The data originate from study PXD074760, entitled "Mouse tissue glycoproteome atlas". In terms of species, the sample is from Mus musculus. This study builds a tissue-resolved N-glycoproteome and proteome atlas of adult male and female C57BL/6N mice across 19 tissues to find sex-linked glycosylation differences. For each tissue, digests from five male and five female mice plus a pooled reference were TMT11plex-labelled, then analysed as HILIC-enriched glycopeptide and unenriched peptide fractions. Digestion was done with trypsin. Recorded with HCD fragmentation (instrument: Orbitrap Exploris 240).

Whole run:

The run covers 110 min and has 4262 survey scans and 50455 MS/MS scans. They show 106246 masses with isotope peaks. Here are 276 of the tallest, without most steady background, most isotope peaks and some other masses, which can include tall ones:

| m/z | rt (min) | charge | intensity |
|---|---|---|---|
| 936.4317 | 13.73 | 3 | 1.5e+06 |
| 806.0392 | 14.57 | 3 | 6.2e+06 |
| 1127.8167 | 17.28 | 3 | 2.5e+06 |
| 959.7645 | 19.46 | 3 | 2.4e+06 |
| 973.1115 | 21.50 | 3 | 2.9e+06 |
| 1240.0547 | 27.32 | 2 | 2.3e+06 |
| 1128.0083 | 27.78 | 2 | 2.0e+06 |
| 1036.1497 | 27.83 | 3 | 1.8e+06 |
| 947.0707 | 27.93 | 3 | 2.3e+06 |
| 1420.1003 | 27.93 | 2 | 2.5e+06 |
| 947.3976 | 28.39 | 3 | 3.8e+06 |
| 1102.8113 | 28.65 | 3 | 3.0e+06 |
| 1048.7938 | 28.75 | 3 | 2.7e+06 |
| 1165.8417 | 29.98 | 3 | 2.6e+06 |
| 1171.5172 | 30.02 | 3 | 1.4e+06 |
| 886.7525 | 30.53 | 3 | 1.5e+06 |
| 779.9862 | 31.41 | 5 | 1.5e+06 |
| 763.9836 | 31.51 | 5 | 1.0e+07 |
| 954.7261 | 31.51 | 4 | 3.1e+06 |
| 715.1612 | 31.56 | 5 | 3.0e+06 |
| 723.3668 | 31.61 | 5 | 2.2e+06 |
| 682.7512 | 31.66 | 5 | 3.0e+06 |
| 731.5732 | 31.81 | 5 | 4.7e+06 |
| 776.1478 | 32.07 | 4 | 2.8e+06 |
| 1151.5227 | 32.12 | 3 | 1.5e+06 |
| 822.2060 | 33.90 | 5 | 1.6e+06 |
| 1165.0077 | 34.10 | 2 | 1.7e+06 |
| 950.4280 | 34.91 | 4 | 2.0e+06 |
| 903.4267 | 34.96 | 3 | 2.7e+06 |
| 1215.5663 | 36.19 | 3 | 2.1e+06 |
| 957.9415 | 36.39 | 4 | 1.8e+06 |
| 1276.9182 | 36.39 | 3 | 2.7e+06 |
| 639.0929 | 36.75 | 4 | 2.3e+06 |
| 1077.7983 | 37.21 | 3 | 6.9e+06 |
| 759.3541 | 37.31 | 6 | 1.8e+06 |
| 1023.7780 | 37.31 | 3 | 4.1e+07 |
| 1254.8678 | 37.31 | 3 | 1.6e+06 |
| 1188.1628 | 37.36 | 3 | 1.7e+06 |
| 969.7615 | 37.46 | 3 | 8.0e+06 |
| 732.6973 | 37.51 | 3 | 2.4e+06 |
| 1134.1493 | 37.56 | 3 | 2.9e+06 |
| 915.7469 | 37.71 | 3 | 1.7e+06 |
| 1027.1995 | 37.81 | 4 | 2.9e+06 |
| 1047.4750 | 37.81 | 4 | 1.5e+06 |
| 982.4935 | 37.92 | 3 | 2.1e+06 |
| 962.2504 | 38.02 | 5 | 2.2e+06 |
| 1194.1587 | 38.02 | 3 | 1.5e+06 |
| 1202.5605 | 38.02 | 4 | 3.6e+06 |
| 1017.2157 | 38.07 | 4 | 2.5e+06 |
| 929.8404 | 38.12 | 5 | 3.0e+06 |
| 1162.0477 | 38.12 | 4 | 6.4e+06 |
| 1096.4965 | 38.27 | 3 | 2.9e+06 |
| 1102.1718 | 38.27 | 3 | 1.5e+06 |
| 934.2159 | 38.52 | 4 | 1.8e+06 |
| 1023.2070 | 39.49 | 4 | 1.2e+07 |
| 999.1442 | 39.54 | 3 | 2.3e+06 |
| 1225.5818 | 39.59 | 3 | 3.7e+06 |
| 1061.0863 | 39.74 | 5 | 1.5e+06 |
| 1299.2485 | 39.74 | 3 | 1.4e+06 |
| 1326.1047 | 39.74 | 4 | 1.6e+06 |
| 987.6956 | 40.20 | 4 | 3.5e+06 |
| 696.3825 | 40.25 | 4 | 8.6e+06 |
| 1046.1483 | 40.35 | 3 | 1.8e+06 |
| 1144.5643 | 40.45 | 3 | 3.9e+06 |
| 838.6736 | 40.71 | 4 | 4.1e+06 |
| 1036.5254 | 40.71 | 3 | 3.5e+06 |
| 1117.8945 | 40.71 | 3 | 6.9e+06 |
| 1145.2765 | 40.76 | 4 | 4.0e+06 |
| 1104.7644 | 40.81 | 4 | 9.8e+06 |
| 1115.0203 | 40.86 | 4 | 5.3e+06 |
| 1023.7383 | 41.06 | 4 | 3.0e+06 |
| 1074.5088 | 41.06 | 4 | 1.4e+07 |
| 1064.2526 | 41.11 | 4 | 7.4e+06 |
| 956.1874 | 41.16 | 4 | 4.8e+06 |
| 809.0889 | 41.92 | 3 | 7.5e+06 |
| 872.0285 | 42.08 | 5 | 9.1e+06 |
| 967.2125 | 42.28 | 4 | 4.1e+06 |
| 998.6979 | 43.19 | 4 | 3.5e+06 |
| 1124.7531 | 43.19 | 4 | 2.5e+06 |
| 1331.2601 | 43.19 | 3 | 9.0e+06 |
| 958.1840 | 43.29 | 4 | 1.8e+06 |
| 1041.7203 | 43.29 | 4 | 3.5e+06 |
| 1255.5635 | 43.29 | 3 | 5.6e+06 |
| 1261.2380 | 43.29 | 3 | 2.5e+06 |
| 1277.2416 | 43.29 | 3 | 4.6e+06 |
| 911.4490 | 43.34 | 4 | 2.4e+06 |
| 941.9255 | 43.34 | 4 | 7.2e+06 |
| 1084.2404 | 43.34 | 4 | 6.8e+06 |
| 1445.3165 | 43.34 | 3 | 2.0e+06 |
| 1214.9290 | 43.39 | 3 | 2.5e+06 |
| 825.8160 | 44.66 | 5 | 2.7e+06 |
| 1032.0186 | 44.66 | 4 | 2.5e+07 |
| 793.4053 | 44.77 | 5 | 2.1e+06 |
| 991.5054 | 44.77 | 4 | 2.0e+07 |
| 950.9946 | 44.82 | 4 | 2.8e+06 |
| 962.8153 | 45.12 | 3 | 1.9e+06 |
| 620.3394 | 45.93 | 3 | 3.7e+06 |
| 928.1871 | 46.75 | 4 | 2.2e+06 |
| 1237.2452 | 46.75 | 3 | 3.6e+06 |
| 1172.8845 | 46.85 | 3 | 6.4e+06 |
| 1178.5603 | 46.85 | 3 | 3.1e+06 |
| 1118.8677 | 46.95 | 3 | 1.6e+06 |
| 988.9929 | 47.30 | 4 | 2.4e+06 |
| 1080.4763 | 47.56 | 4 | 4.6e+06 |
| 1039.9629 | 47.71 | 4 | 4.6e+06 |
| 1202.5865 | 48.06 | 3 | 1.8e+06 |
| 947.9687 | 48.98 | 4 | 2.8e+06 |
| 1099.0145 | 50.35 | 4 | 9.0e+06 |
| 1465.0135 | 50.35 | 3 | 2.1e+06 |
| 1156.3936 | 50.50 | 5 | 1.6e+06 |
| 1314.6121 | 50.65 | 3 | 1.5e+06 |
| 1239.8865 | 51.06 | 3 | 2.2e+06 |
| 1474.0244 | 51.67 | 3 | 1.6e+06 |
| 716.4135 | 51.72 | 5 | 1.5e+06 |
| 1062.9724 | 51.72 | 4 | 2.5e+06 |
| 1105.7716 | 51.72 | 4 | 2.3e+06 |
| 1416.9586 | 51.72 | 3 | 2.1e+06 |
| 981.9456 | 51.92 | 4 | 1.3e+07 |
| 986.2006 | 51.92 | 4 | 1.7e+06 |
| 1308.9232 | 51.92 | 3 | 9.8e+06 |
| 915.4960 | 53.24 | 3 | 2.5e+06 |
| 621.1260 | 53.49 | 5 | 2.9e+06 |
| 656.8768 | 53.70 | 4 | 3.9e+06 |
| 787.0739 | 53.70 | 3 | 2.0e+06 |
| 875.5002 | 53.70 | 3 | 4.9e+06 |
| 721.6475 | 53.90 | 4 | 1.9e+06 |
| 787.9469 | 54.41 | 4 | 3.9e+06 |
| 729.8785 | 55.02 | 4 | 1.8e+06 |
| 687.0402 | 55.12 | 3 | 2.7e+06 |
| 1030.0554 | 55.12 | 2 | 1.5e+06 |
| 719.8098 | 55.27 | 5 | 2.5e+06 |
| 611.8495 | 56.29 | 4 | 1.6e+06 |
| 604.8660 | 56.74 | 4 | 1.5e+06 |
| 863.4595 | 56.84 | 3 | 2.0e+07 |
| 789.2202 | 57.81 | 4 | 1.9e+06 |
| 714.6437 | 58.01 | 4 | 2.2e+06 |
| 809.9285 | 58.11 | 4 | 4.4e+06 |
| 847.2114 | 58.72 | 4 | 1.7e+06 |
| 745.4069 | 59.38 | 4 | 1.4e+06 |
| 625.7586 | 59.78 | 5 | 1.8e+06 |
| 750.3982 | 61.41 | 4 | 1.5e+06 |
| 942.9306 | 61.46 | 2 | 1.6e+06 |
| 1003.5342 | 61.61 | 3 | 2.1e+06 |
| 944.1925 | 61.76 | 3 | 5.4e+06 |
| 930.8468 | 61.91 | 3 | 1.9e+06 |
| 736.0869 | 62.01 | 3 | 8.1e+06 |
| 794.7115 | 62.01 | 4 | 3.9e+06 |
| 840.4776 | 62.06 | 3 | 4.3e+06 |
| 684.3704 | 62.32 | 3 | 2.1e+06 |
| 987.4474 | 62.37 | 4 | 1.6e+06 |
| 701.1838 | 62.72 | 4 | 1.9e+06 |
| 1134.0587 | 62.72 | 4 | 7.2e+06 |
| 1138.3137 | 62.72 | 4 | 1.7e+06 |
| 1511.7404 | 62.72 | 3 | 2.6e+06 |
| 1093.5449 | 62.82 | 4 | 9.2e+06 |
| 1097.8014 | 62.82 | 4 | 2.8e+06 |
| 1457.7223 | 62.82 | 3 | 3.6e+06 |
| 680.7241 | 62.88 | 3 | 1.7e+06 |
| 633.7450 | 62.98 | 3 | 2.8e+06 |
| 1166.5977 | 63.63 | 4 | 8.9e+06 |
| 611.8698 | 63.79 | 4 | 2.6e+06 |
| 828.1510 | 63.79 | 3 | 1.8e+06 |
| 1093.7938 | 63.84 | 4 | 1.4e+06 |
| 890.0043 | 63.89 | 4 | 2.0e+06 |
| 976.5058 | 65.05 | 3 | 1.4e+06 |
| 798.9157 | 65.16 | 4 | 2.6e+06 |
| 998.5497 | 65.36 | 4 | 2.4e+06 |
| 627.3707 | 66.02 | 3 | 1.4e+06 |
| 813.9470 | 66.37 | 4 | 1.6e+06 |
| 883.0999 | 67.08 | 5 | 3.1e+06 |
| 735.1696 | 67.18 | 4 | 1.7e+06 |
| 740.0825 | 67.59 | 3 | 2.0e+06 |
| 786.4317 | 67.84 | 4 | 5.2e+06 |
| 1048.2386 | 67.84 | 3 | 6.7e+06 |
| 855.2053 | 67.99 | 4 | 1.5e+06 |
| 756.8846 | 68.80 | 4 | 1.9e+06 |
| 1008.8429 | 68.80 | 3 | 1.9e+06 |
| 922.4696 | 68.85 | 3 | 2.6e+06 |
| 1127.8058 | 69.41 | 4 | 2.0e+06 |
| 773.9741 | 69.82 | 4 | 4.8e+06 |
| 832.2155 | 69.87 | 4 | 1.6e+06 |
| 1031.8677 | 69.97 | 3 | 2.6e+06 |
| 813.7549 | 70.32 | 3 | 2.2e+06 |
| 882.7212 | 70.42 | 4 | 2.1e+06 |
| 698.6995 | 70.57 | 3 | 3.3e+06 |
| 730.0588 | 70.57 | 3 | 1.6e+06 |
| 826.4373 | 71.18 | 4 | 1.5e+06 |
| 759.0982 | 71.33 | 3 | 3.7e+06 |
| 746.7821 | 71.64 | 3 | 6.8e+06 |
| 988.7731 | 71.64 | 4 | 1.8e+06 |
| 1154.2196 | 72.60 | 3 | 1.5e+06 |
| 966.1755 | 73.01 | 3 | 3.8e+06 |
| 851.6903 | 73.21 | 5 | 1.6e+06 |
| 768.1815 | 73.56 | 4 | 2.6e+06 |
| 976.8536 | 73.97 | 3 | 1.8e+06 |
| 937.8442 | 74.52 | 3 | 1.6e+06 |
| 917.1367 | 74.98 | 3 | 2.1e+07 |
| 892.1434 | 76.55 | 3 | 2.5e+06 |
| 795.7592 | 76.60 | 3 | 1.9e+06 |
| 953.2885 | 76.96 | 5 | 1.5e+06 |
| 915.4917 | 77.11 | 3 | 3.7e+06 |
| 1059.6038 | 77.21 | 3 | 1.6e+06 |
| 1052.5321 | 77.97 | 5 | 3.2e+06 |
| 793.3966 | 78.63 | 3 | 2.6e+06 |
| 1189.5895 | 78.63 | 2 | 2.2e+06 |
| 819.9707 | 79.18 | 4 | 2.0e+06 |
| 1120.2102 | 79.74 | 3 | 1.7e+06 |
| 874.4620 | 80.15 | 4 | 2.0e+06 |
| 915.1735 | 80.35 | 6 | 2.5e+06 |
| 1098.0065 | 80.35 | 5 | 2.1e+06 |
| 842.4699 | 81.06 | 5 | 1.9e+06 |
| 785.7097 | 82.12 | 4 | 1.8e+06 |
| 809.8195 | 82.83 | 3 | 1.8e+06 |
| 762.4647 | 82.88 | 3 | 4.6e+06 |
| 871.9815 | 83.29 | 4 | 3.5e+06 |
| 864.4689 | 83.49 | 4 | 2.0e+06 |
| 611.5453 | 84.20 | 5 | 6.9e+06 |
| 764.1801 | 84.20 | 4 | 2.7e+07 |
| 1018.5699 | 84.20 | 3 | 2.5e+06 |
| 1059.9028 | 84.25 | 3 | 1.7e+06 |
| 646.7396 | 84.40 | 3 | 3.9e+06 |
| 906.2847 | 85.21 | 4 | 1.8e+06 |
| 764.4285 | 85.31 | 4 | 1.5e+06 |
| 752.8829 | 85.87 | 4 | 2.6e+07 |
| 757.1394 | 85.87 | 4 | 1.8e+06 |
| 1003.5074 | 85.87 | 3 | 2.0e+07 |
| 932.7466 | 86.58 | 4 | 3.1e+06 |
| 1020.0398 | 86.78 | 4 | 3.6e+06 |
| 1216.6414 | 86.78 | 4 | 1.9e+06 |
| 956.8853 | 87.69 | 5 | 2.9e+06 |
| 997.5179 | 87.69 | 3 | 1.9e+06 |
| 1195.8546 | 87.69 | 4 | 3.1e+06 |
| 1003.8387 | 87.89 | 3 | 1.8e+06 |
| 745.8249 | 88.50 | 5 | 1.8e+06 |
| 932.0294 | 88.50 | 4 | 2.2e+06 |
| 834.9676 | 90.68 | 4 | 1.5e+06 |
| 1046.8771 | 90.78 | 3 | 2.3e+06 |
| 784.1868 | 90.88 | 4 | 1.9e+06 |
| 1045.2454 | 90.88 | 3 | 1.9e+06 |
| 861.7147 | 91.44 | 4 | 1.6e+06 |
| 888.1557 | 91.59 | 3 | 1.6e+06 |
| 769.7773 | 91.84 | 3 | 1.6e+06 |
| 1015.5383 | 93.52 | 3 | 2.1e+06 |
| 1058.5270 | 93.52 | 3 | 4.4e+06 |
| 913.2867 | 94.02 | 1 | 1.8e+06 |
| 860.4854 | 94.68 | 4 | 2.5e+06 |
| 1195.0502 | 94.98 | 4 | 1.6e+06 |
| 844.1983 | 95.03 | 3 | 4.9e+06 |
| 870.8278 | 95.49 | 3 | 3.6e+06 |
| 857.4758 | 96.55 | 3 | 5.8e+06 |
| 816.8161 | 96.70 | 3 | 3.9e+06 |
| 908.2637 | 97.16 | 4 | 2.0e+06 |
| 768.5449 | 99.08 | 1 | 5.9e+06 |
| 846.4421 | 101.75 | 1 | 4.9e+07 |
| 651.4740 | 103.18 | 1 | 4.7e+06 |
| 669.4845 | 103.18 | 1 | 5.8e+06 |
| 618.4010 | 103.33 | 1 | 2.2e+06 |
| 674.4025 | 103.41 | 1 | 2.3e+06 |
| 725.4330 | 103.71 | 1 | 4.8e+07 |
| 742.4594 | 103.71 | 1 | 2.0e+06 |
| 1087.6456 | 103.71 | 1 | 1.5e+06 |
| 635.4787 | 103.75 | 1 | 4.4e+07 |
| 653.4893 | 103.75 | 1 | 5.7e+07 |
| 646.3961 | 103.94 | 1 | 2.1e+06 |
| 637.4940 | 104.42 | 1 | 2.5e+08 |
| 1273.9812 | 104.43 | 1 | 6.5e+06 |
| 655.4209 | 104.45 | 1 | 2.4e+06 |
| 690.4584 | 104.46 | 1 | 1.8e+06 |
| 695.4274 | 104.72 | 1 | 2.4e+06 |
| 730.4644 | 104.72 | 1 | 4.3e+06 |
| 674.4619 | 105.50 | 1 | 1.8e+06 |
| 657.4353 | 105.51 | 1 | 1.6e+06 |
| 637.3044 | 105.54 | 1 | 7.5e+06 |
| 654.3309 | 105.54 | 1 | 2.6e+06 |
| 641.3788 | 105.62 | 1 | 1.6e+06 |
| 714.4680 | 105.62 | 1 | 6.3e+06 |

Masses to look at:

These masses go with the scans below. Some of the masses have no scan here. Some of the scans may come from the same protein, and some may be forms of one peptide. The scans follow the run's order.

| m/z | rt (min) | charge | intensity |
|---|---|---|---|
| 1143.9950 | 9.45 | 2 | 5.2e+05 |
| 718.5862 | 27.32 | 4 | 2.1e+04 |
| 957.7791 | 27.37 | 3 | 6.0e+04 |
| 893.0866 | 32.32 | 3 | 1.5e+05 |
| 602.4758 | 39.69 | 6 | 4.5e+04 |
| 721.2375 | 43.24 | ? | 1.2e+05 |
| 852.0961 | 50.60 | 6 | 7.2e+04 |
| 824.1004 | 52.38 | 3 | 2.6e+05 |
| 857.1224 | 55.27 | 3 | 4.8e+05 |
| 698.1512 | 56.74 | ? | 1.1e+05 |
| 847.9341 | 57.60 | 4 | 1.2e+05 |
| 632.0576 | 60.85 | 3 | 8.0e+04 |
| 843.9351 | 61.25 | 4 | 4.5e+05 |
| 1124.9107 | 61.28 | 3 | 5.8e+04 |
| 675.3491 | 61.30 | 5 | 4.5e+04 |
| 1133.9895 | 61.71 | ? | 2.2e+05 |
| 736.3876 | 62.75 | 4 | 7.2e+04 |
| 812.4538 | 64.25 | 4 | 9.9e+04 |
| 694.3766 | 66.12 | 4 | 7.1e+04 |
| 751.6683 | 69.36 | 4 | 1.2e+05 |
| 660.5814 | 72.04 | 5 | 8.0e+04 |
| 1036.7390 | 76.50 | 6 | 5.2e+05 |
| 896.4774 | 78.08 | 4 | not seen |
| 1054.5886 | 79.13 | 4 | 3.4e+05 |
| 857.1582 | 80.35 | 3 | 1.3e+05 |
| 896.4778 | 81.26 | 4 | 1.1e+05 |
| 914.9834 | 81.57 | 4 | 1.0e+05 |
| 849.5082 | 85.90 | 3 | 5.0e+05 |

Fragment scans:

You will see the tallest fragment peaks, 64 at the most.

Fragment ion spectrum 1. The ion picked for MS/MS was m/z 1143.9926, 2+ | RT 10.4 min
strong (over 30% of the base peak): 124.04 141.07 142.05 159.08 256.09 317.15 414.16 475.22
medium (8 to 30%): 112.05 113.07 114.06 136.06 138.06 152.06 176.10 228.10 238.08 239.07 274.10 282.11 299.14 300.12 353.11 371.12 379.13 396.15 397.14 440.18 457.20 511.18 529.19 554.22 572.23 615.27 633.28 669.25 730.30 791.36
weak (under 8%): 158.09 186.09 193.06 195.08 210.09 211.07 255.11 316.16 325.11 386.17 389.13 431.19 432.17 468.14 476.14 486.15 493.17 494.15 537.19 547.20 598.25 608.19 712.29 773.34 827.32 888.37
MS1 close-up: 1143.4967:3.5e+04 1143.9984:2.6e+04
Top hit: none found

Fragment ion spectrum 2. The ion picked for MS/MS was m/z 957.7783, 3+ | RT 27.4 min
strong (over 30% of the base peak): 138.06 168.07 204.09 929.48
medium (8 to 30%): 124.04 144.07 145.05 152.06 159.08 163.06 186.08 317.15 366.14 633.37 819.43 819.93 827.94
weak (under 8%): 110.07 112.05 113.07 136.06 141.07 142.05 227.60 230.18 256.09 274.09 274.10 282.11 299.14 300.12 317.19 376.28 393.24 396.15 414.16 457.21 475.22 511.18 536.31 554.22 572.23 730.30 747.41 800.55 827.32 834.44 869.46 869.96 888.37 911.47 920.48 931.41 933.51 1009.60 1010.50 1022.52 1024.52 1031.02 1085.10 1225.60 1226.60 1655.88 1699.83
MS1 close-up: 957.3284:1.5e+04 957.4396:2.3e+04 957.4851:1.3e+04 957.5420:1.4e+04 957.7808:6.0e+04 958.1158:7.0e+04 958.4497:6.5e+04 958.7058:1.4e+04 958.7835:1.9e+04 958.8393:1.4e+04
Top hit: [+229.1629]-YNQSVSNPC[+57.0215]K[+229.1629] with an N-glycan of about 1216 Da, composition not settled
Estimated probability: 0.90
Source protein: Low-density lipoprotein receptor-related protein 2 (Lrp2, A2ARV4)
Fragment matches: 138.06 [HexNAc fragment]; 144.07 [HexNAc fragment]; 168.07 [HexNAc-2H2O]; 186.08 [HexNAc-H2O]; 204.09 [HexNAc]; 299.14 [int. SNP]; 317.19 [y3²⁺]; 366.14 [HexHexNAc]; 376.28 [y1]; 393.24 [b1]; 536.31 [y2]; 633.37 [y3]; 747.41 [y4]; 827.94 [Y0²⁺]; 834.44 [y5]; 929.48 [Y1²⁺]; 933.51 [y6]; 1022.52 [b7]; 1031.02 [Y2²⁺]

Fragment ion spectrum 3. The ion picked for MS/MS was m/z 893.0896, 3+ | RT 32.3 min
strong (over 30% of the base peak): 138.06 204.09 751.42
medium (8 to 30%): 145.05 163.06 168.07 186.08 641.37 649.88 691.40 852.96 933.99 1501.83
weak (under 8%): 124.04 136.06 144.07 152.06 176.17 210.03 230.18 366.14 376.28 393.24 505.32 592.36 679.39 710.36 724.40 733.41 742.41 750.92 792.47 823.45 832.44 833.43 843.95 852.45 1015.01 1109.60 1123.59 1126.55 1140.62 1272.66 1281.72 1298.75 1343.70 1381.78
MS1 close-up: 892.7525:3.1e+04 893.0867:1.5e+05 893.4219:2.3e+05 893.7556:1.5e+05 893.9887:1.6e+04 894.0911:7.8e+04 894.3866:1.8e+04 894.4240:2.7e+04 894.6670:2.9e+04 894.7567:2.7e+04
Top hit: [+229.1629]-YNISSEK[+229.1629] with an N-glycan of about 1379 Da, composition not settled
Estimated probability: 0.90
Source protein: Low-density lipoprotein receptor-related protein 2 (Lrp2, A2ARV4)
Fragment matches: 138.06 [HexNAc fragment]; 144.07 [HexNAc fragment]; 168.07 [HexNAc-2H2O]; 186.08 [HexNAc-H2O]; 204.09 [HexNAc]; 366.14 [HexHexNAc]; 376.28 [y1]; 393.24 [b1]; 505.32 [y2]; 592.36 [y3]; 649.88 [Y0²⁺]; 679.39 [y4]; 751.42 [Y1²⁺]; 792.47 [y5]; 852.96 [Y2²⁺]; 933.99 [Y3²⁺]; 1015.01 [Y4²⁺]; 1298.75 [Y0]; 1501.83 [Y1]

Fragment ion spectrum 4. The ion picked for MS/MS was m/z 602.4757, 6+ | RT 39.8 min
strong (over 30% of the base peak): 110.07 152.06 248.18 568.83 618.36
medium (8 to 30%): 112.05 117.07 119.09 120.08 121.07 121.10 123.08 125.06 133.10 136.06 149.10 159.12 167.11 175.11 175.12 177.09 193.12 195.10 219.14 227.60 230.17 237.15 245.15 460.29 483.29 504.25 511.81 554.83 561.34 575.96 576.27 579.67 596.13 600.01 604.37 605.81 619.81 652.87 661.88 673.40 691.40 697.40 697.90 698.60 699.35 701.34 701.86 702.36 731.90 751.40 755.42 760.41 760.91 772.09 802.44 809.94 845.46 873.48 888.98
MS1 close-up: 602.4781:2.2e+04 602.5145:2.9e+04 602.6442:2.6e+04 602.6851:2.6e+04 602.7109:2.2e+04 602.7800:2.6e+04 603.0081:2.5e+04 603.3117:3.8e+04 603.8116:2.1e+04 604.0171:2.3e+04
Top hit: [+229.1629]-DAC[+57.0215]IIEK[+229.1629]GEEHC[+57.0215]GHLIEAHK[+229.1629]EC[+57.0215]MR
Estimated probability: 0.60
Source protein: Cytochrome c oxidase copper chaperone (Cox17, P56394), if the peptide is right
Fragment matches: 110.07 [imm H]; 175.12 [y1]; 230.17 [cleaved tag]; 576.27 [b3]; 701.86 [y9²⁺]; 702.36 [y9²⁺ isotope]; 802.44 [b5]

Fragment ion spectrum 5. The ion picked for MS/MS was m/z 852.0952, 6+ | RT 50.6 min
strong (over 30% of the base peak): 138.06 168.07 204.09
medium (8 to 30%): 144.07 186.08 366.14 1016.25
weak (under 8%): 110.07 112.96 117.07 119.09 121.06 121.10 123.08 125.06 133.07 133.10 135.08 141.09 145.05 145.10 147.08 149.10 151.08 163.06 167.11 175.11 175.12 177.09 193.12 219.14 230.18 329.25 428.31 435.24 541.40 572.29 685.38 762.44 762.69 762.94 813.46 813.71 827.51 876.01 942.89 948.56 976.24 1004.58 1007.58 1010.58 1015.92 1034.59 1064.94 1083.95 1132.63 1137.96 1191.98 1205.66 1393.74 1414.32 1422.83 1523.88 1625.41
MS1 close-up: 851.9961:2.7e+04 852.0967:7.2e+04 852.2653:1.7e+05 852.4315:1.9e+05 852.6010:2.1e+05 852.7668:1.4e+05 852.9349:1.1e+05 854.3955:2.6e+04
Top hit: [+229.1629]-VVLVNTTHK[+229.1629]PFDIHVLHPYR with an N-glycan of about 2264 Da, composition not settled
Estimated probability: 0.90
Source protein: Low-density lipoprotein receptor-related protein 2 (Lrp2, A2ARV4)
Fragment matches: 110.07 [imm H]; 138.06 [HexNAc fragment]; 144.07 [HexNAc fragment]; 168.07 [HexNAc-2H2O]; 175.12 [y1]; 186.08 [HexNAc-H2O]; 204.09 [HexNAc]; 366.14 [HexHexNAc]; 435.24 [y3]; 541.40 [b3]; 572.29 [y4]; 685.38 [y5]; 762.44 [Y1⁴⁺]; 762.69 [Y1⁴⁺ isotope]; 762.94 [Y1⁴⁺ 2nd isotope]; 876.01 [y12²⁺]; 948.56 [Y0³⁺]; 1016.25 [Y1³⁺]; 1034.59 [y8]; 1064.94 [Y1+Fuc³⁺]; 1083.95 [Y2³⁺]; 1132.63 [Y2+Fuc³⁺]; 1137.96 [Y3³⁺]; 1191.98 [Y4³⁺]; 1393.74 [y11]; 1523.88 [Y1²⁺]; 1625.41 [Y2²⁺]

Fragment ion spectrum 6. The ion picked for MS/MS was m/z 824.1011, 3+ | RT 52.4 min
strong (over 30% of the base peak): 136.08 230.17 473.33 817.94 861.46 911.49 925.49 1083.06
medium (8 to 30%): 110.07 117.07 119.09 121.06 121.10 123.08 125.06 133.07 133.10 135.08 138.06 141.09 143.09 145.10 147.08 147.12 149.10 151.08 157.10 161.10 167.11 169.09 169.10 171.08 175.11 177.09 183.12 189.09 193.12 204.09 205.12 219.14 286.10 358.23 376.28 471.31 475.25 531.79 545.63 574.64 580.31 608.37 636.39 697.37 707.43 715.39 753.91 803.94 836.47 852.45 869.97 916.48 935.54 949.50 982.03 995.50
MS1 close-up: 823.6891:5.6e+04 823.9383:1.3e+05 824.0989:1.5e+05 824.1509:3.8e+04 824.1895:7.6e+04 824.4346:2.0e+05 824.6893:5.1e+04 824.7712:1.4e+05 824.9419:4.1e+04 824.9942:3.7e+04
Top hit: [+229.1629]-QIHEEEIRELQSQISDTSV
Estimated probability: 0.99
Source protein: Keratin, type II cytoskeletal 8 (Krt8, P11679) (or a close relative)
Fragment matches: 110.07 [imm H]; 205.12 [y2]; 230.17 [cleaved tag]; 358.23 [b1]; 471.31 [b2]; 608.37 [b3]; 697.37 [b9²⁺]; 753.91 [b10²⁺]; 817.94 [b11²⁺]; 852.45 [b12-H2O²⁺]; 861.46 [b12²⁺]; 916.48 [b13-H2O²⁺]; 925.49 [b13²⁺]; 982.03 [b14²⁺]; 995.50 [b6]; 1083.06 [b16²⁺]

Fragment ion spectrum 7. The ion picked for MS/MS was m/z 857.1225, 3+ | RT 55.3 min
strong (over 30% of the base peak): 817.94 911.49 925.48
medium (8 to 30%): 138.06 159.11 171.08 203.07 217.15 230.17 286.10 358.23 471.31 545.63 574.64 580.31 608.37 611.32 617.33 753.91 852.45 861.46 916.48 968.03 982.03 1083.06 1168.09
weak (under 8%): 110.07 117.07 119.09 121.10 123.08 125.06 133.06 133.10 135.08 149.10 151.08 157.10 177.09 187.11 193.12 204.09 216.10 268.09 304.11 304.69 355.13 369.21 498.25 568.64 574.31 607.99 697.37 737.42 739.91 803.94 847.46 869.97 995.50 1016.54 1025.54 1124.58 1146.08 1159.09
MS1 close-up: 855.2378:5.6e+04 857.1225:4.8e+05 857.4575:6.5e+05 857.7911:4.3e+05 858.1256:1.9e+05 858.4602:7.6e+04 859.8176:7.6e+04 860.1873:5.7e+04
Relative to scan 6, this peptide measures about 99.06 Da heavier. The peaks in common include that scan's b6, b9²⁺, b10²⁺, b11²⁺, b12²⁺, b13²⁺, b14²⁺ and b16²⁺.
Top hit: [+229.1629]-QIHEEEIRELQSQISDTSVV
Estimated probability: 0.99
Source protein: Keratin, type II cytoskeletal 8 (Krt8, P11679) (or a close relative)
Fragment matches: 110.07 [imm H]; 159.11 [int. SV-CO]; 187.11 [int. SV]; 203.07 [int. SD]; 216.10 [int. QS]; 217.15 [y2]; 230.17 [cleaved tag]; 286.10 [int. SDT-H2O]; 304.11 [int. SDT]; 304.69 [b3²⁺]; 358.23 [b1]; 369.21 [b4²⁺]; 471.31 [b2]; 498.25 [b6²⁺]; 608.37 [b3]; 697.37 [b9²⁺]; 737.42 [b4]; 753.91 [b10²⁺]; 817.94 [b11²⁺]; 852.45 [y15²⁺]; 861.46 [b12²⁺]; 916.48 [b13-H2O²⁺]; 925.48 [b13²⁺]; 982.03 [b14²⁺]; 995.50 [b6]; 1016.54 [b15-H2O²⁺]; 1025.54 [b15²⁺]; 1083.06 [b16²⁺]; 1124.58 [b17-H2O²⁺]; 1168.09 [b18-H2O²⁺]

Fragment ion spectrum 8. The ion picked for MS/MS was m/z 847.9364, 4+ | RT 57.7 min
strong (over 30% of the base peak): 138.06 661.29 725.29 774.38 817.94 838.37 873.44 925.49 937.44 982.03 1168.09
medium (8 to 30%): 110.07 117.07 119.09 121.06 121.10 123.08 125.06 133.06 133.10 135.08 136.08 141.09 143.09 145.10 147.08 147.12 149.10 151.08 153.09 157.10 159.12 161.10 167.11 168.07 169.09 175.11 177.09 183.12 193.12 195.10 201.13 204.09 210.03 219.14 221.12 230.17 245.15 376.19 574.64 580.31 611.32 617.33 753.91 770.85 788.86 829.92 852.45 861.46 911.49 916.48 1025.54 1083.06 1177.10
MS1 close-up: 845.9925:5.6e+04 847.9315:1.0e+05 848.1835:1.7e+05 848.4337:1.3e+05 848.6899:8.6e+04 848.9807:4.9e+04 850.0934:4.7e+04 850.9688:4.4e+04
Compared with scan 7, this peptide measures about 819.37 Da heavier. Recurring here: scan 7's b10²⁺, b11²⁺, b12²⁺, b13²⁺, b14²⁺, b15²⁺ and b16²⁺.
Top hit: [+229.1629]-QIHEEEIRELQSQISDTSVVLSM[+15.9949]DNSR
Estimated probability: 0.90
Source protein: Keratin, type II cytoskeletal 8 (Krt8, P11679) (or a close relative)
Fragment matches: 110.07 [imm H]; 230.17 [cleaved tag]; 376.19 [y3]; 574.64 [b12³⁺]; 617.33 [b13³⁺]; 661.29 [y6-CH4SO]; 725.29 [y6]; 753.91 [b10²⁺]; 774.38 [y7-CH4SO]; 817.94 [b11²⁺]; 838.37 [y7]; 852.45 [b12-H2O²⁺]; 861.46 [b12²⁺]; 873.44 [y8-CH4SO]; 916.48 [b13-H2O²⁺]; 925.49 [b13²⁺]; 937.44 [y8]; 982.03 [b14²⁺]; 1025.54 [b15²⁺]; 1083.06 [b16²⁺]; 1168.09 [b18-H2O²⁺]; 1177.10 [b18²⁺]

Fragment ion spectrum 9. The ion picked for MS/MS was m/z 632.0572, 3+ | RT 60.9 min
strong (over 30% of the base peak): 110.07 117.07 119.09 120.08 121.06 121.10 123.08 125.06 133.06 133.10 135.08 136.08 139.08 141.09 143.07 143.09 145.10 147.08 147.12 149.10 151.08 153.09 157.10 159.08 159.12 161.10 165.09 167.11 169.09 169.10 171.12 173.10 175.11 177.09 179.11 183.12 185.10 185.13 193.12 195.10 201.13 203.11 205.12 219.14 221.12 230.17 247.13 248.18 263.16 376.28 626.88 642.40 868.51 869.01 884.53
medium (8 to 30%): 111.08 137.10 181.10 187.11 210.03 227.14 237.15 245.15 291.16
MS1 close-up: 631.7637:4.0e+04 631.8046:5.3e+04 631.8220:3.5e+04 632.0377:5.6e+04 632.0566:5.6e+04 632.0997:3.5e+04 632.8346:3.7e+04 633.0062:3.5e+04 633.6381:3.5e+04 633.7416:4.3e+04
Top hit: [+229.1629]-LALDIEITTYRK[+229.1629]
Estimated probability: 0.90
Source protein: Keratin, type II cytoskeletal 8 (Krt8, P11679) (or a close relative)
Fragment matches: 136.08 [imm Y]; 230.17 [cleaved tag]; 376.28 [y1]; 626.88 [y8²⁺]; 642.40 [b4]; 884.53 [b6]

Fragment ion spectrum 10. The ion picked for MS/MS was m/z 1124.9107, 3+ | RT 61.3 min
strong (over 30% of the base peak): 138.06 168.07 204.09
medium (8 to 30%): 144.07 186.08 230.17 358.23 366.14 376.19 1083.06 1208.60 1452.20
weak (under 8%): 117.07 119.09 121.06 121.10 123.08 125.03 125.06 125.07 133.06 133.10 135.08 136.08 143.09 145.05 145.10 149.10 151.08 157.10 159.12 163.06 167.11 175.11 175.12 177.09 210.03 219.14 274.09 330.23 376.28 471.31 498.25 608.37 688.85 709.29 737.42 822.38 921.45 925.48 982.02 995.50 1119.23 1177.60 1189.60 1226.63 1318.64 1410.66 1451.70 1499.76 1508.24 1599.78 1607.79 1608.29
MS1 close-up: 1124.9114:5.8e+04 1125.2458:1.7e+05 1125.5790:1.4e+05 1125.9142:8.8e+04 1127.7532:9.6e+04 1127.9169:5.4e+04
Compared with scan 8, the neutral mass is about 16.01 Da lighter. Shared peaks include scan 8's b13²⁺, b14²⁺, b16²⁺ and y3. Shifted by that mass: that scan's y6 to 709.29, y7 to 822.38, y8 to 921.45.
Top hit: [+229.1629]-QIHEEEIRELQSQISDTSVVLSMDNSR
Estimated probability: 0.99
Source protein: Keratin, type II cytoskeletal 8 (Krt8, P11679) (or a close relative)
Fragment matches: 175.12 [y1]; 230.17 [cleaved tag]; 330.23 [a1]; 358.23 [b1]; 376.19 [y3]; 471.31 [b2]; 498.25 [b6²⁺]; 608.37 [b3]; 688.85 [b9-NH3²⁺]; 709.29 [y6]; 737.42 [b4]; 822.38 [y7]; 921.45 [y8]; 925.48 [b13²⁺]; 982.02 [b14²⁺]; 995.50 [b6]; 1083.06 [b16²⁺]; 1119.23 [prec-NH3³⁺]; 1189.60 [y21²⁺]; 1208.60 [y11]; 1226.63 [b19²⁺]; 1318.64 [y23²⁺]; 1410.66 [y13]; 1451.70 [y25²⁺]; 1452.20 [y25²⁺ isotope]; 1508.24 [y26²⁺]; 1599.78 [b26²⁺]

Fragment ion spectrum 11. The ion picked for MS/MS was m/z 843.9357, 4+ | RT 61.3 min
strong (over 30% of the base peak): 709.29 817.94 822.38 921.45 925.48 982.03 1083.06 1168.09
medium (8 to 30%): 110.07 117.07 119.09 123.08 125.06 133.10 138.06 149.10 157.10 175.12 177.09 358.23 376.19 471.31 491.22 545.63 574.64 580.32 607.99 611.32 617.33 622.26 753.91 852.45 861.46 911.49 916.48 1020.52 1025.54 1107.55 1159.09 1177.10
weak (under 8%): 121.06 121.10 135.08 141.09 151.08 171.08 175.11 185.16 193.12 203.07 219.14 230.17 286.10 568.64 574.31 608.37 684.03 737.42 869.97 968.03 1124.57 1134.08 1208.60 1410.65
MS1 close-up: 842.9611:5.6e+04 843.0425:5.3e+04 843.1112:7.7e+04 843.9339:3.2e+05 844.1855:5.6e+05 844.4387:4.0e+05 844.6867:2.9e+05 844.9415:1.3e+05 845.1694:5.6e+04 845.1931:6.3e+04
Same neutral mass as scan 10, in a different charge state and at about the same time. Recurring here: scan 10's b16²⁺, y1, y3, y6, y7, y8, y11 and y13.
Top hit: [+229.1629]-QIHEEEIRELQSQISDTSVVLSMDNSR
Estimated probability: 0.99
Source protein: Keratin, type II cytoskeletal 8 (Krt8, P11679) (or a close relative)
Fragment matches: 110.07 [imm H]; 175.12 [y1]; 203.07 [int. SD]; 230.17 [cleaved tag]; 358.23 [b1]; 376.19 [y3]; 471.31 [b2]; 491.22 [y4]; 545.63 [b11³⁺]; 574.64 [b12³⁺]; 608.37 [b3]; 617.33 [b13³⁺]; 622.26 [y5]; 684.03 [b15³⁺]; 709.29 [y6]; 737.42 [b4]; 753.91 [b10²⁺]; 817.94 [b11²⁺]; 822.38 [y7]; 852.45 [b12-H2O²⁺]; 861.46 [b12²⁺]; 916.48 [b13-H2O²⁺]; 921.45 [y8]; 925.48 [b13²⁺]; 982.03 [b14²⁺]; 1020.52 [y9]; 1025.54 [b15²⁺]; 1083.06 [b16²⁺]; 1107.55 [y10]; 1124.57 [b17-H2O²⁺]; 1168.09 [b18-H2O²⁺]; 1177.10 [b18²⁺]; 1208.60 [y11]; 1410.65 [y13]

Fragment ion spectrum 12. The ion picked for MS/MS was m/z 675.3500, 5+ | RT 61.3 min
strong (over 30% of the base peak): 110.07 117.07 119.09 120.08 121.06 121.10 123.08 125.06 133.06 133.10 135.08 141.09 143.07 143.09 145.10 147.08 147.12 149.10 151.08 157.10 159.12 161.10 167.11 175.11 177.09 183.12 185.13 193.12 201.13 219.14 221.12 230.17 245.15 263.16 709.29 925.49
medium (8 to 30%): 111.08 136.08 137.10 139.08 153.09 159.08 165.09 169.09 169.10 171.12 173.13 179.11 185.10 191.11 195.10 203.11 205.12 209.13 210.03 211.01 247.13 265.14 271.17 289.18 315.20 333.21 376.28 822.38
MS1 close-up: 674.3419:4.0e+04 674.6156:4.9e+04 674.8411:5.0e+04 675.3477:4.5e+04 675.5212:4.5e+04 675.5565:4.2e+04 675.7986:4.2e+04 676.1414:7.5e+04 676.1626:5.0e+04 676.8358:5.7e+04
The same neutral mass as scan 11, in a different charge state and at about the same time. The peaks in common include scan 11's b13²⁺, y6 and y7.
Top hit: [+229.1629]-QIHEEEIRELQSQISDTSVVLSMDNSR
Estimated probability: 0.60
Source protein: Keratin, type II cytoskeletal 8 (Krt8, P11679) (or a close relative), if the peptide is right
Fragment matches: 110.07 [imm H]; 230.17 [cleaved tag]; 709.29 [y6]; 822.38 [y7]; 925.49 [b13²⁺]

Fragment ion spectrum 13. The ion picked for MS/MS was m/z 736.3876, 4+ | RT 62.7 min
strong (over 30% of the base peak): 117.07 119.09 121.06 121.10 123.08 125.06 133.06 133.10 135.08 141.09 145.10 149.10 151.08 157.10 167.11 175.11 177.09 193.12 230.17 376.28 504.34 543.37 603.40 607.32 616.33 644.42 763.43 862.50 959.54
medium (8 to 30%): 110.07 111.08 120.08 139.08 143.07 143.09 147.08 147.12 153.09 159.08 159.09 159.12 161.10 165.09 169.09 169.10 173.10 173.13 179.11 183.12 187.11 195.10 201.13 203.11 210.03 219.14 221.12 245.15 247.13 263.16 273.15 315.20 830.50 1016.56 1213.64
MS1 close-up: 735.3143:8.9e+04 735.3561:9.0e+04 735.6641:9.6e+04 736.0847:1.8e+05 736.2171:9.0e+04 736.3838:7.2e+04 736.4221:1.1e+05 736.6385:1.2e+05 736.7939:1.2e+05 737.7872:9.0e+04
Top hit: [+229.1629]-GGSWVVLDSTINPLC[+57.0215]IEM[+15.9949]YADK[+229.1629]
Estimated probability: 0.60
Source protein: Acetyl-CoA carboxylase 2 (Acacb, E9Q4Z2), if the peptide is right
Fragment matches: 159.09 [imm W]; 230.17 [cleaved tag]; 376.28 [y1]; 1213.64 [b10-H2O]
Probably co-isolated: [+229.1629]-TLVTWEGNTLVC[+57.0215]VQK[+229.1629] [z=3] - 504.34 [y2]; 543.37 [b3]; 603.40 [y3]; 644.42 [b4]; 763.43 [y4]; 830.50 [b5]; 862.50 [y5]; 959.54 [b6]; 1016.56 [b7]

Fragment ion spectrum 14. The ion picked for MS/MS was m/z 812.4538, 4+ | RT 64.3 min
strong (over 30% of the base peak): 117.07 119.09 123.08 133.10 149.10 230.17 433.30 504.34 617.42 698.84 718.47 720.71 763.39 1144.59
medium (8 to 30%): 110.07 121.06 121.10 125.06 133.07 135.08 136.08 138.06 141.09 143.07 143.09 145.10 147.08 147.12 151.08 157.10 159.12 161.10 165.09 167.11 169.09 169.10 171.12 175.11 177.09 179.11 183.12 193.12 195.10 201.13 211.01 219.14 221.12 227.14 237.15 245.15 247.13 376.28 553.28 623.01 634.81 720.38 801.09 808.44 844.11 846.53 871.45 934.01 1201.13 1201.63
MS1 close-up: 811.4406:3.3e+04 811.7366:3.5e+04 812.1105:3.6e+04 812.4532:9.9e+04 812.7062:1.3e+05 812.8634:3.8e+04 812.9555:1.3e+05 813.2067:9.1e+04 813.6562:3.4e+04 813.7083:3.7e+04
Top hit: [+229.1629]-SRAEAETMYQIK[+229.1629]YEELQTLAGK[+229.1629]
Estimated probability: 0.99
Source protein: Keratin, type II cytoskeletal 8 (Krt8, P11679) (or a close relative)
Fragment matches: 136.08 [imm Y]; 230.17 [cleaved tag]; 376.28 [y1]; 433.30 [y2]; 504.34 [y3]; 553.28 [b8²⁺]; 617.42 [y4]; 623.01 [b12³⁺]; 634.81 [b9²⁺]; 698.84 [b10²⁺]; 718.47 [y5]; 720.38 [b14³⁺]; 720.71 [b14³⁺ isotope]; 763.39 [b15³⁺]; 801.09 [b16³⁺]; 846.53 [y6]; 934.01 [b12²⁺]; 1144.59 [b15²⁺]; 1201.13 [b16²⁺]; 1201.63 [b16²⁺ isotope]

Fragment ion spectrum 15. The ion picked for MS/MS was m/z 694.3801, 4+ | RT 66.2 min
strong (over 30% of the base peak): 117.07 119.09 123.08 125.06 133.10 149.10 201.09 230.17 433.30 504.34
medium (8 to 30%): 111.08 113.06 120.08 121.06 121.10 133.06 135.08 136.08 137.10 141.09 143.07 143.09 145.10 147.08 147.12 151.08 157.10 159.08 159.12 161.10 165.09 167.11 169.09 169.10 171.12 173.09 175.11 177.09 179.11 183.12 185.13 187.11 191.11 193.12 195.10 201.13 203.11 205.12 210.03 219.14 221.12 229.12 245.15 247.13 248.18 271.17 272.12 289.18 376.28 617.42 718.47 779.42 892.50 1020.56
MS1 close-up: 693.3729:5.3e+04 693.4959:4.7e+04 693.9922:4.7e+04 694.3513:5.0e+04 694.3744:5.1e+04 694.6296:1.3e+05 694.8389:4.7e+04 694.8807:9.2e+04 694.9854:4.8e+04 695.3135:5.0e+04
Compared with scan 14, this peptide measures about 472.29 Da lighter. The peaks in common include that scan's y1, y2, y3, y4 and y5.
Top hit: AEAETMYQIK[+229.1629]YEELQTLAGK[+229.1629]
Estimated probability: 0.90
Source protein: Keratin, type II cytoskeletal 8 (Krt8, P11679) (or a close relative)
Fragment matches: 136.08 [imm Y]; 173.09 [a2]; 201.09 [b2]; 230.17 [cleaved tag]; 272.12 [b3]; 376.28 [y1]; 433.30 [y2]; 504.34 [y3]; 617.42 [y4]; 718.47 [y5]; 779.42 [int. K[+229.1629]YEE]

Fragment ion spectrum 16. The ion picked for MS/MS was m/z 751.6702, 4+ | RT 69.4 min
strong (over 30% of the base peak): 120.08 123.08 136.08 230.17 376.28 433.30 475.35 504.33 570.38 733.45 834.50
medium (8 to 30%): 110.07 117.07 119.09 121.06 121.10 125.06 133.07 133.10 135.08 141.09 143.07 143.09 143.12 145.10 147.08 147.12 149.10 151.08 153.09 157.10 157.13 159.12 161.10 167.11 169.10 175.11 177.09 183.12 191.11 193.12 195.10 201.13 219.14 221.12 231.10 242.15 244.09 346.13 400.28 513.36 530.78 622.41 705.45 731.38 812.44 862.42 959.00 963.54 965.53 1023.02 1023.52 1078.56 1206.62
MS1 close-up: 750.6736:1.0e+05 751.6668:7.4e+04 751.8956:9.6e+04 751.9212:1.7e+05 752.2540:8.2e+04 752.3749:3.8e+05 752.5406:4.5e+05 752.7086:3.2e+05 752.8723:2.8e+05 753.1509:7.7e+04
Against scan 15, the neutral mass is about 229.16 Da heavier. The peaks in common include scan 15's y1, y2 and y3.
Top hit: [+229.1629]-AEAETMYQIK[+229.1629]YEELQTLAGK[+229.1629]
Estimated probability: 0.90
Source protein: Keratin, type II cytoskeletal 8 (Krt8, P11679) (or a close relative)
Fragment matches: 136.08 [imm Y]; 230.17 [cleaved tag]; 376.28 [y1]; 433.30 [y2]; 504.33 [y3]; 731.38 [b5]; 812.44 [b10²⁺]; 862.42 [b6]; 1023.02 [b13²⁺]; 1023.52 [b13²⁺ isotope]
Probably co-isolated: [+229.1629]-GILGYTEDQVVSC[+57.0215]DFNSNSHSSTFDAGAGIALNDNFVK[+229.1629] [z=6] - 400.28 [b2]; 475.35 [y2]; 513.36 [b3]; 570.38 [b4]; 622.41 [y3]; 733.45 [b5]; 834.50 [b6]; 963.54 [b7]; 965.53 [y6]; 1078.56 [b8]; 1206.62 [b9]

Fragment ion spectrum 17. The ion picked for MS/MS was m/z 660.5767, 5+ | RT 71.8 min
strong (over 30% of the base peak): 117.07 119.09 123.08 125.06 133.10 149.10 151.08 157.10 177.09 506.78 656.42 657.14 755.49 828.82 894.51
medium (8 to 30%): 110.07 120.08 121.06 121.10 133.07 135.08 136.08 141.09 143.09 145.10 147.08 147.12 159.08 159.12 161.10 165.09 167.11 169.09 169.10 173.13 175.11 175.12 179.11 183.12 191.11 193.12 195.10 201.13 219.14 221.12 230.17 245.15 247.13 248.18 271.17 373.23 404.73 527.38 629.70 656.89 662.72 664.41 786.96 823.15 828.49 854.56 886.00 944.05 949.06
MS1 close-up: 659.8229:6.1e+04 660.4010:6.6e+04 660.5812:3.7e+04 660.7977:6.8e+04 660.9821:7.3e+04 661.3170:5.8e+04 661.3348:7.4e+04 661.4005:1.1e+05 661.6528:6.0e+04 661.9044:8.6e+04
Top hit: [+229.1629]-IAALQAFADQLIAVDHYAK[+229.1629]GDIANRR
Estimated probability: 0.60
Source protein: Spectrin alpha chain, non-erythrocytic 1 (Sptan1, P16546), if the peptide is right
Fragment matches: 110.07 [imm H]; 120.08 [imm F]; 136.08 [imm Y]; 175.12 [y1]; 230.17 [cleaved tag]
Probably co-isolated: [+229.1629]-ALLEVVQSGGK[+229.1629]NIELAVMRR [z=4] - 527.38 [b3]; 656.42 [b4]; 755.49 [b5]; 854.56 [b6]

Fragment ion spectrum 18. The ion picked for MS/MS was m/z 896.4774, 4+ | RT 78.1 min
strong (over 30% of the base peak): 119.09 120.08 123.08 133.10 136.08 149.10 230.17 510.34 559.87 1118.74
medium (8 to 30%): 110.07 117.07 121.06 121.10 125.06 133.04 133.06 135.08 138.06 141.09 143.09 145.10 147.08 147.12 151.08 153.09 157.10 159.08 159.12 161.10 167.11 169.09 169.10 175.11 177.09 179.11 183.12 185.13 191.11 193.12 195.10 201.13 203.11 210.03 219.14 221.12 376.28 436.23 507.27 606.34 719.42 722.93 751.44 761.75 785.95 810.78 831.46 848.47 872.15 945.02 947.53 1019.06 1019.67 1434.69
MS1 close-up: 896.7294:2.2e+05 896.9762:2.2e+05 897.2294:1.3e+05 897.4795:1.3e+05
Top hit: [+229.1629]-K[+229.1629]ITAFVPNDGC[+57.0215]LNFIEENDEVLVAGFGR
Estimated probability: 0.90
Source protein: Small ribosomal subunit protein uS12 (Rps23, P62267)
Fragment matches: 120.08 [imm F]; 133.04 [imm C(cam)]; 230.17 [cleaved tag]; 436.23 [y4]; 507.27 [y5]; 510.34 [b5²⁺]; 559.87 [b6²⁺]; 606.34 [y6]; 719.42 [y7]; 722.93 [b9²⁺]; 751.44 [b10²⁺]; 831.46 [b11²⁺]; 945.02 [b13²⁺]; 947.53 [y9]; 1019.67 [b5]; 1118.74 [b6]; 1434.69 [y13]

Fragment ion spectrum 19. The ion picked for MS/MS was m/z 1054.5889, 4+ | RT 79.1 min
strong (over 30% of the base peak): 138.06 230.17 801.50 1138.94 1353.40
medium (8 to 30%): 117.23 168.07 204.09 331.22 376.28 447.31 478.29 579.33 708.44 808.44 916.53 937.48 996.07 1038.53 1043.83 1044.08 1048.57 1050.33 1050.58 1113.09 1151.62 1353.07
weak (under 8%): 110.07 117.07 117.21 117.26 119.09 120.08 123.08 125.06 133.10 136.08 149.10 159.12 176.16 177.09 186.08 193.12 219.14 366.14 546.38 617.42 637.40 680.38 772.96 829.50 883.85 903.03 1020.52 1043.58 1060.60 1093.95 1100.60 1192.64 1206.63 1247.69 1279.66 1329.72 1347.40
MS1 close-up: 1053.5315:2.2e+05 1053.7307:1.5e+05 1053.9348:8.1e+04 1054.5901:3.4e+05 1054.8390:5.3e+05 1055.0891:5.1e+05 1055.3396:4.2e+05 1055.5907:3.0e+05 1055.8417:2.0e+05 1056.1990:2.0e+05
Top hit: [+229.1629]-TFTTQETITNAETAK[+229.1629]EWFLEAAK[+229.1629]DPSAVAK[+229.1629]
Estimated probability: 0.99
Source protein: Glucose-6-phosphate isomerase (Gpi, P06745)
Fragment matches: 120.08 [imm F]; 230.17 [cleaved tag]; 331.22 [b1]; 376.28 [y1]; 447.31 [y2]; 478.29 [b2]; 546.38 [y3]; 579.33 [b3]; 617.42 [y4]; 637.40 [y8²⁺]; 680.38 [b4]; 708.44 [y10²⁺]; 772.96 [y11²⁺]; 801.50 [y6]; 808.44 [b5]; 829.50 [y12²⁺]; 883.85 [y18³⁺]; 903.03 [y13²⁺]; 916.53 [y7]; 937.48 [b6]; 996.07 [y14²⁺]; 1020.52 [b7-H2O]; 1038.53 [b7]; 1048.57 [b15²⁺]; 1050.33 [prec-NH3⁴⁺]; 1050.58 [prec-NH3⁴⁺ isotope]; 1060.60 [y15²⁺]; 1100.60 [b23³⁺]; 1113.09 [b16²⁺]; 1138.94 [b24³⁺]; 1151.62 [b8]; 1279.66 [b18²⁺]

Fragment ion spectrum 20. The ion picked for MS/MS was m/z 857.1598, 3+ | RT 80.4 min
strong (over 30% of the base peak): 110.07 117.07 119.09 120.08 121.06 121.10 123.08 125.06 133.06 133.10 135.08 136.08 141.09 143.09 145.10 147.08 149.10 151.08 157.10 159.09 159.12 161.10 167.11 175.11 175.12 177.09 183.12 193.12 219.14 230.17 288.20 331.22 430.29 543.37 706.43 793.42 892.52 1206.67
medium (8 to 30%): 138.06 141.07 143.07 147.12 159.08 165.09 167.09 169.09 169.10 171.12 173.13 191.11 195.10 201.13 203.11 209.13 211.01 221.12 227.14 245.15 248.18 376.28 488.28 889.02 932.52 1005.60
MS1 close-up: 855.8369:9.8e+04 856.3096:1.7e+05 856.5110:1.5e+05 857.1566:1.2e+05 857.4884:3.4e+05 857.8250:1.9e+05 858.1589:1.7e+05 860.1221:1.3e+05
Top hit: [+229.1629]-TVIYWLAEVK[+229.1629]DYNVEIR
Estimated probability: 0.99
Source protein: Bis(5'-nucleosyl)-tetraphosphatase [asymmetrical] (Nudt2, P56380)
Fragment matches: 136.08 [imm Y]; 159.09 [imm W]; 175.12 [y1]; 230.17 [cleaved tag]; 288.20 [y2]; 331.22 [b1]; 430.29 [b2]; 543.37 [b3]; 706.43 [b4]; 793.42 [y6]; 889.02 [b11²⁺]; 892.52 [b5]; 932.52 [y13²⁺]; 1005.60 [b6]

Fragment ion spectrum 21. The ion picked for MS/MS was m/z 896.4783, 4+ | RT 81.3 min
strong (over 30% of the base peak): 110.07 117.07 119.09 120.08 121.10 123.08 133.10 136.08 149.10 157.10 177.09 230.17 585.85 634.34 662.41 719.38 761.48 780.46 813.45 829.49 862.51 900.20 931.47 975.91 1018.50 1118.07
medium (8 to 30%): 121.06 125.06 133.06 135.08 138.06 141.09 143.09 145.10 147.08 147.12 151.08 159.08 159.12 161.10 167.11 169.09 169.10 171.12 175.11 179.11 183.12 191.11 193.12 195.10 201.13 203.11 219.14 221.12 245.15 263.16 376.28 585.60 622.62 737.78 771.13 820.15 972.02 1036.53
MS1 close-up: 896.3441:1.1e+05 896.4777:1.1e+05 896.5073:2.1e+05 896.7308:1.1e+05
Top hit: [+229.1629]-ITAFVPNDGC[+57.0215]LNFIEENDEVLVAGFGRK[+229.1629]
Estimated probability: 0.60
Source protein: Small ribosomal subunit protein uS12 (Rps23, P62267), if the peptide is right
Fragment matches: 120.08 [imm F]; 230.17 [cleaved tag]; 376.28 [y1]; 662.41 [b4]; 761.48 [b5]

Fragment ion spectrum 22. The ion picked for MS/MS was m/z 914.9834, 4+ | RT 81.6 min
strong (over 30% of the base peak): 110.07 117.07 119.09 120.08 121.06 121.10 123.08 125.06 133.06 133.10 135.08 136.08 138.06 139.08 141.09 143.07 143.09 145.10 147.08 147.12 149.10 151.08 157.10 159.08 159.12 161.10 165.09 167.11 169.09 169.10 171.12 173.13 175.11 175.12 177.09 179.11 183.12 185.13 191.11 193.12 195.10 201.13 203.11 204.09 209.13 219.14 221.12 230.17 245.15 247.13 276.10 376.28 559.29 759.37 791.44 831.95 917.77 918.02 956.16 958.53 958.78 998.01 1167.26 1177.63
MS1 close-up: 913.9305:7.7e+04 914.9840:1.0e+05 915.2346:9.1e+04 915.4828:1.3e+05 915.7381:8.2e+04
Top hit: [+229.1629]-DVDEAYMNK[+229.1629]VELESRLEGLTDEINFLR
Estimated probability: 0.60
Source protein: Keratin, type II cytoskeletal 8 (Krt8, P11679) (or a close relative), if the peptide is right
Fragment matches: 120.08 [imm F]; 136.08 [imm Y]; 175.12 [y1]; 230.17 [cleaved tag]; 559.29 [b3]; 759.37 [b5]; 791.44 [y6]; 831.95 [y14²⁺]; 956.16 [b21³⁺]; 998.01 [b13²⁺]; 1177.63 [y10]

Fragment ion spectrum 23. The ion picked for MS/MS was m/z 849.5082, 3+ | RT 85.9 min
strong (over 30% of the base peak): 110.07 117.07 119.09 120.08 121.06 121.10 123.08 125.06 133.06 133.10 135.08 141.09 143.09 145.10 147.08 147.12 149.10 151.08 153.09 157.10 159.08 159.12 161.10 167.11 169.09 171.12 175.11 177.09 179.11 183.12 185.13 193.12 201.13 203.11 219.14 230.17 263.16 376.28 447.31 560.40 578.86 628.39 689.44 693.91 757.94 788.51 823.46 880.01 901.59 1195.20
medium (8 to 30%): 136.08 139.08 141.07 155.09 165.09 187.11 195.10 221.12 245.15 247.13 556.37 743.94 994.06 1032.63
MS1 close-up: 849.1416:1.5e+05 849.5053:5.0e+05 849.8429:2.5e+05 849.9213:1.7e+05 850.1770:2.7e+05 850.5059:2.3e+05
Top hit: [+229.1629]-NLVNK[+229.1629]EVMQMLVELAK[+229.1629]
Estimated probability: 0.99
Source protein: Glucose-6-phosphate isomerase (Gpi, P06745)
Fragment matches: 230.17 [cleaved tag]; 376.28 [y1]; 447.31 [y2]; 556.37 [b3]; 560.40 [y3]; 578.86 [b6²⁺]; 628.39 [b7²⁺]; 689.44 [y4]; 693.91 [b8²⁺]; 757.94 [b9²⁺]; 788.51 [y5]; 823.46 [b10²⁺]; 880.01 [b11²⁺]; 901.59 [y6]; 994.06 [b13²⁺]; 1032.63 [y7]

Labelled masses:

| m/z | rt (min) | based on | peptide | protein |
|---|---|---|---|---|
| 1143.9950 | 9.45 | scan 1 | no label | - |
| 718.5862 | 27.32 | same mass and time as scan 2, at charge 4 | [+229.1629]-YNQSVSNPC[+57.0215]K[+229.1629] with an N-glycan of about 1216 Da, composition not settled | Lrp2 |
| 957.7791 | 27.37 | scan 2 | [+229.1629]-YNQSVSNPC[+57.0215]K[+229.1629], glycosylated (about 1216 Da of glycan, composition uncertain) | Lrp2 |
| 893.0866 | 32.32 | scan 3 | [+229.1629]-YNISSEK[+229.1629] plus an N-glycan near 1379 Da; its composition is open | Lrp2 |
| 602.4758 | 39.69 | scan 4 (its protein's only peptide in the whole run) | [+229.1629]-DAC[+57.0215]IIEK[+229.1629]GEEHC[+57.0215]GHLIEAHK[+229.1629]EC[+57.0215]MR (uncertain) | Cox17, if the peptide is right (rests on one peptide) |
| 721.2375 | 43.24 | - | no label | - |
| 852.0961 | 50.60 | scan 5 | [+229.1629]-VVLVNTTHK[+229.1629]PFDIHVLHPYR carrying about 2264 Da of N-glycan of unsettled composition | Lrp2 |
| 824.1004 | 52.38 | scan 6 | [+229.1629]-QIHEEEIRELQSQISDTSV | Krt8 (or a close relative) |
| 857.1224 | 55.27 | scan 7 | [+229.1629]-QIHEEEIRELQSQISDTSVV | Krt8 (or a close relative) |
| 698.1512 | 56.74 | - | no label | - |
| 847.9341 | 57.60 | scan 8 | [+229.1629]-QIHEEEIRELQSQISDTSVVLSM[+15.9949]DNSR | Krt8 (or a close relative) |
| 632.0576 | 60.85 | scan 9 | [+229.1629]-LALDIEITTYRK[+229.1629] | Krt8 (or a close relative) |
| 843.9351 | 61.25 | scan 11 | [+229.1629]-QIHEEEIRELQSQISDTSVVLSMDNSR | Krt8 (or a close relative) |
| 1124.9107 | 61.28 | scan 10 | [+229.1629]-QIHEEEIRELQSQISDTSVVLSMDNSR | Krt8 (or a close relative) |
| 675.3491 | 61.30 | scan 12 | [+229.1629]-QIHEEEIRELQSQISDTSVVLSMDNSR (uncertain) | Krt8 (or a close relative), if the peptide is right |
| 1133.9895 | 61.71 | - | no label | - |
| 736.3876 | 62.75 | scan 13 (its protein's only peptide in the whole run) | [+229.1629]-GGSWVVLDSTINPLC[+57.0215]IEM[+15.9949]YADK[+229.1629] (uncertain) | Acacb, if the peptide is right (rests on one peptide) |
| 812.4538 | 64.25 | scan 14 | [+229.1629]-SRAEAETMYQIK[+229.1629]YEELQTLAGK[+229.1629] | Krt8 (or a close relative) |
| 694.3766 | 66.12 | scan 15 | AEAETMYQIK[+229.1629]YEELQTLAGK[+229.1629] | Krt8 (or a close relative) |
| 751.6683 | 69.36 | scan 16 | [+229.1629]-AEAETMYQIK[+229.1629]YEELQTLAGK[+229.1629] | Krt8 (or a close relative) |
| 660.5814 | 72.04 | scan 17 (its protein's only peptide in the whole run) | [+229.1629]-IAALQAFADQLIAVDHYAK[+229.1629]GDIANRR (uncertain) | Sptan1, if the peptide is right (rests on one peptide) |
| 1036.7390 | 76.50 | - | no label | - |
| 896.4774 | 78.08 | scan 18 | [+229.1629]-K[+229.1629]ITAFVPNDGC[+57.0215]LNFIEENDEVLVAGFGR | Rps23 |
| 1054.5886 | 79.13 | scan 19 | [+229.1629]-TFTTQETITNAETAK[+229.1629]EWFLEAAK[+229.1629]DPSAVAK[+229.1629] | Gpi |
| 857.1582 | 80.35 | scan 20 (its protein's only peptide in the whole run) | [+229.1629]-TVIYWLAEVK[+229.1629]DYNVEIR | Nudt2 (rests on one peptide) |
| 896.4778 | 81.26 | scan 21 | [+229.1629]-ITAFVPNDGC[+57.0215]LNFIEENDEVLVAGFGRK[+229.1629] (uncertain) | Rps23, if the peptide is right |
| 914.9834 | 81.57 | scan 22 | [+229.1629]-DVDEAYMNK[+229.1629]VELESRLEGLTDEINFLR (uncertain) | Krt8 (or a close relative), if the peptide is right |
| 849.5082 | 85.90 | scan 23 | [+229.1629]-NLVNK[+229.1629]EVMQMLVELAK[+229.1629] | Gpi |

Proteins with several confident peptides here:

- Scans 2, 3 and 5: 3 peptides of Low-density lipoprotein receptor-related protein 2 (Lrp2, A2ARV4). These scans cover residues 3444-3463, 4069-4075 and 4328-4337 of its 4660 residues.
- Scans 6, 7, 8, 9, 10, 11, 14, 15 and 16: 6 peptides of Keratin, type II cytoskeletal 8 (Krt8, P11679). These scans cover residues 232-258, 280-301 and 388-399 of its 490 residues. Scans 12 and 22 may belong here too.
- Scans 19 and 23: 2 peptides of Glucose-6-phosphate isomerase (Gpi, P06745). These scans cover residues 58-73 and 212-241 of its 558 residues.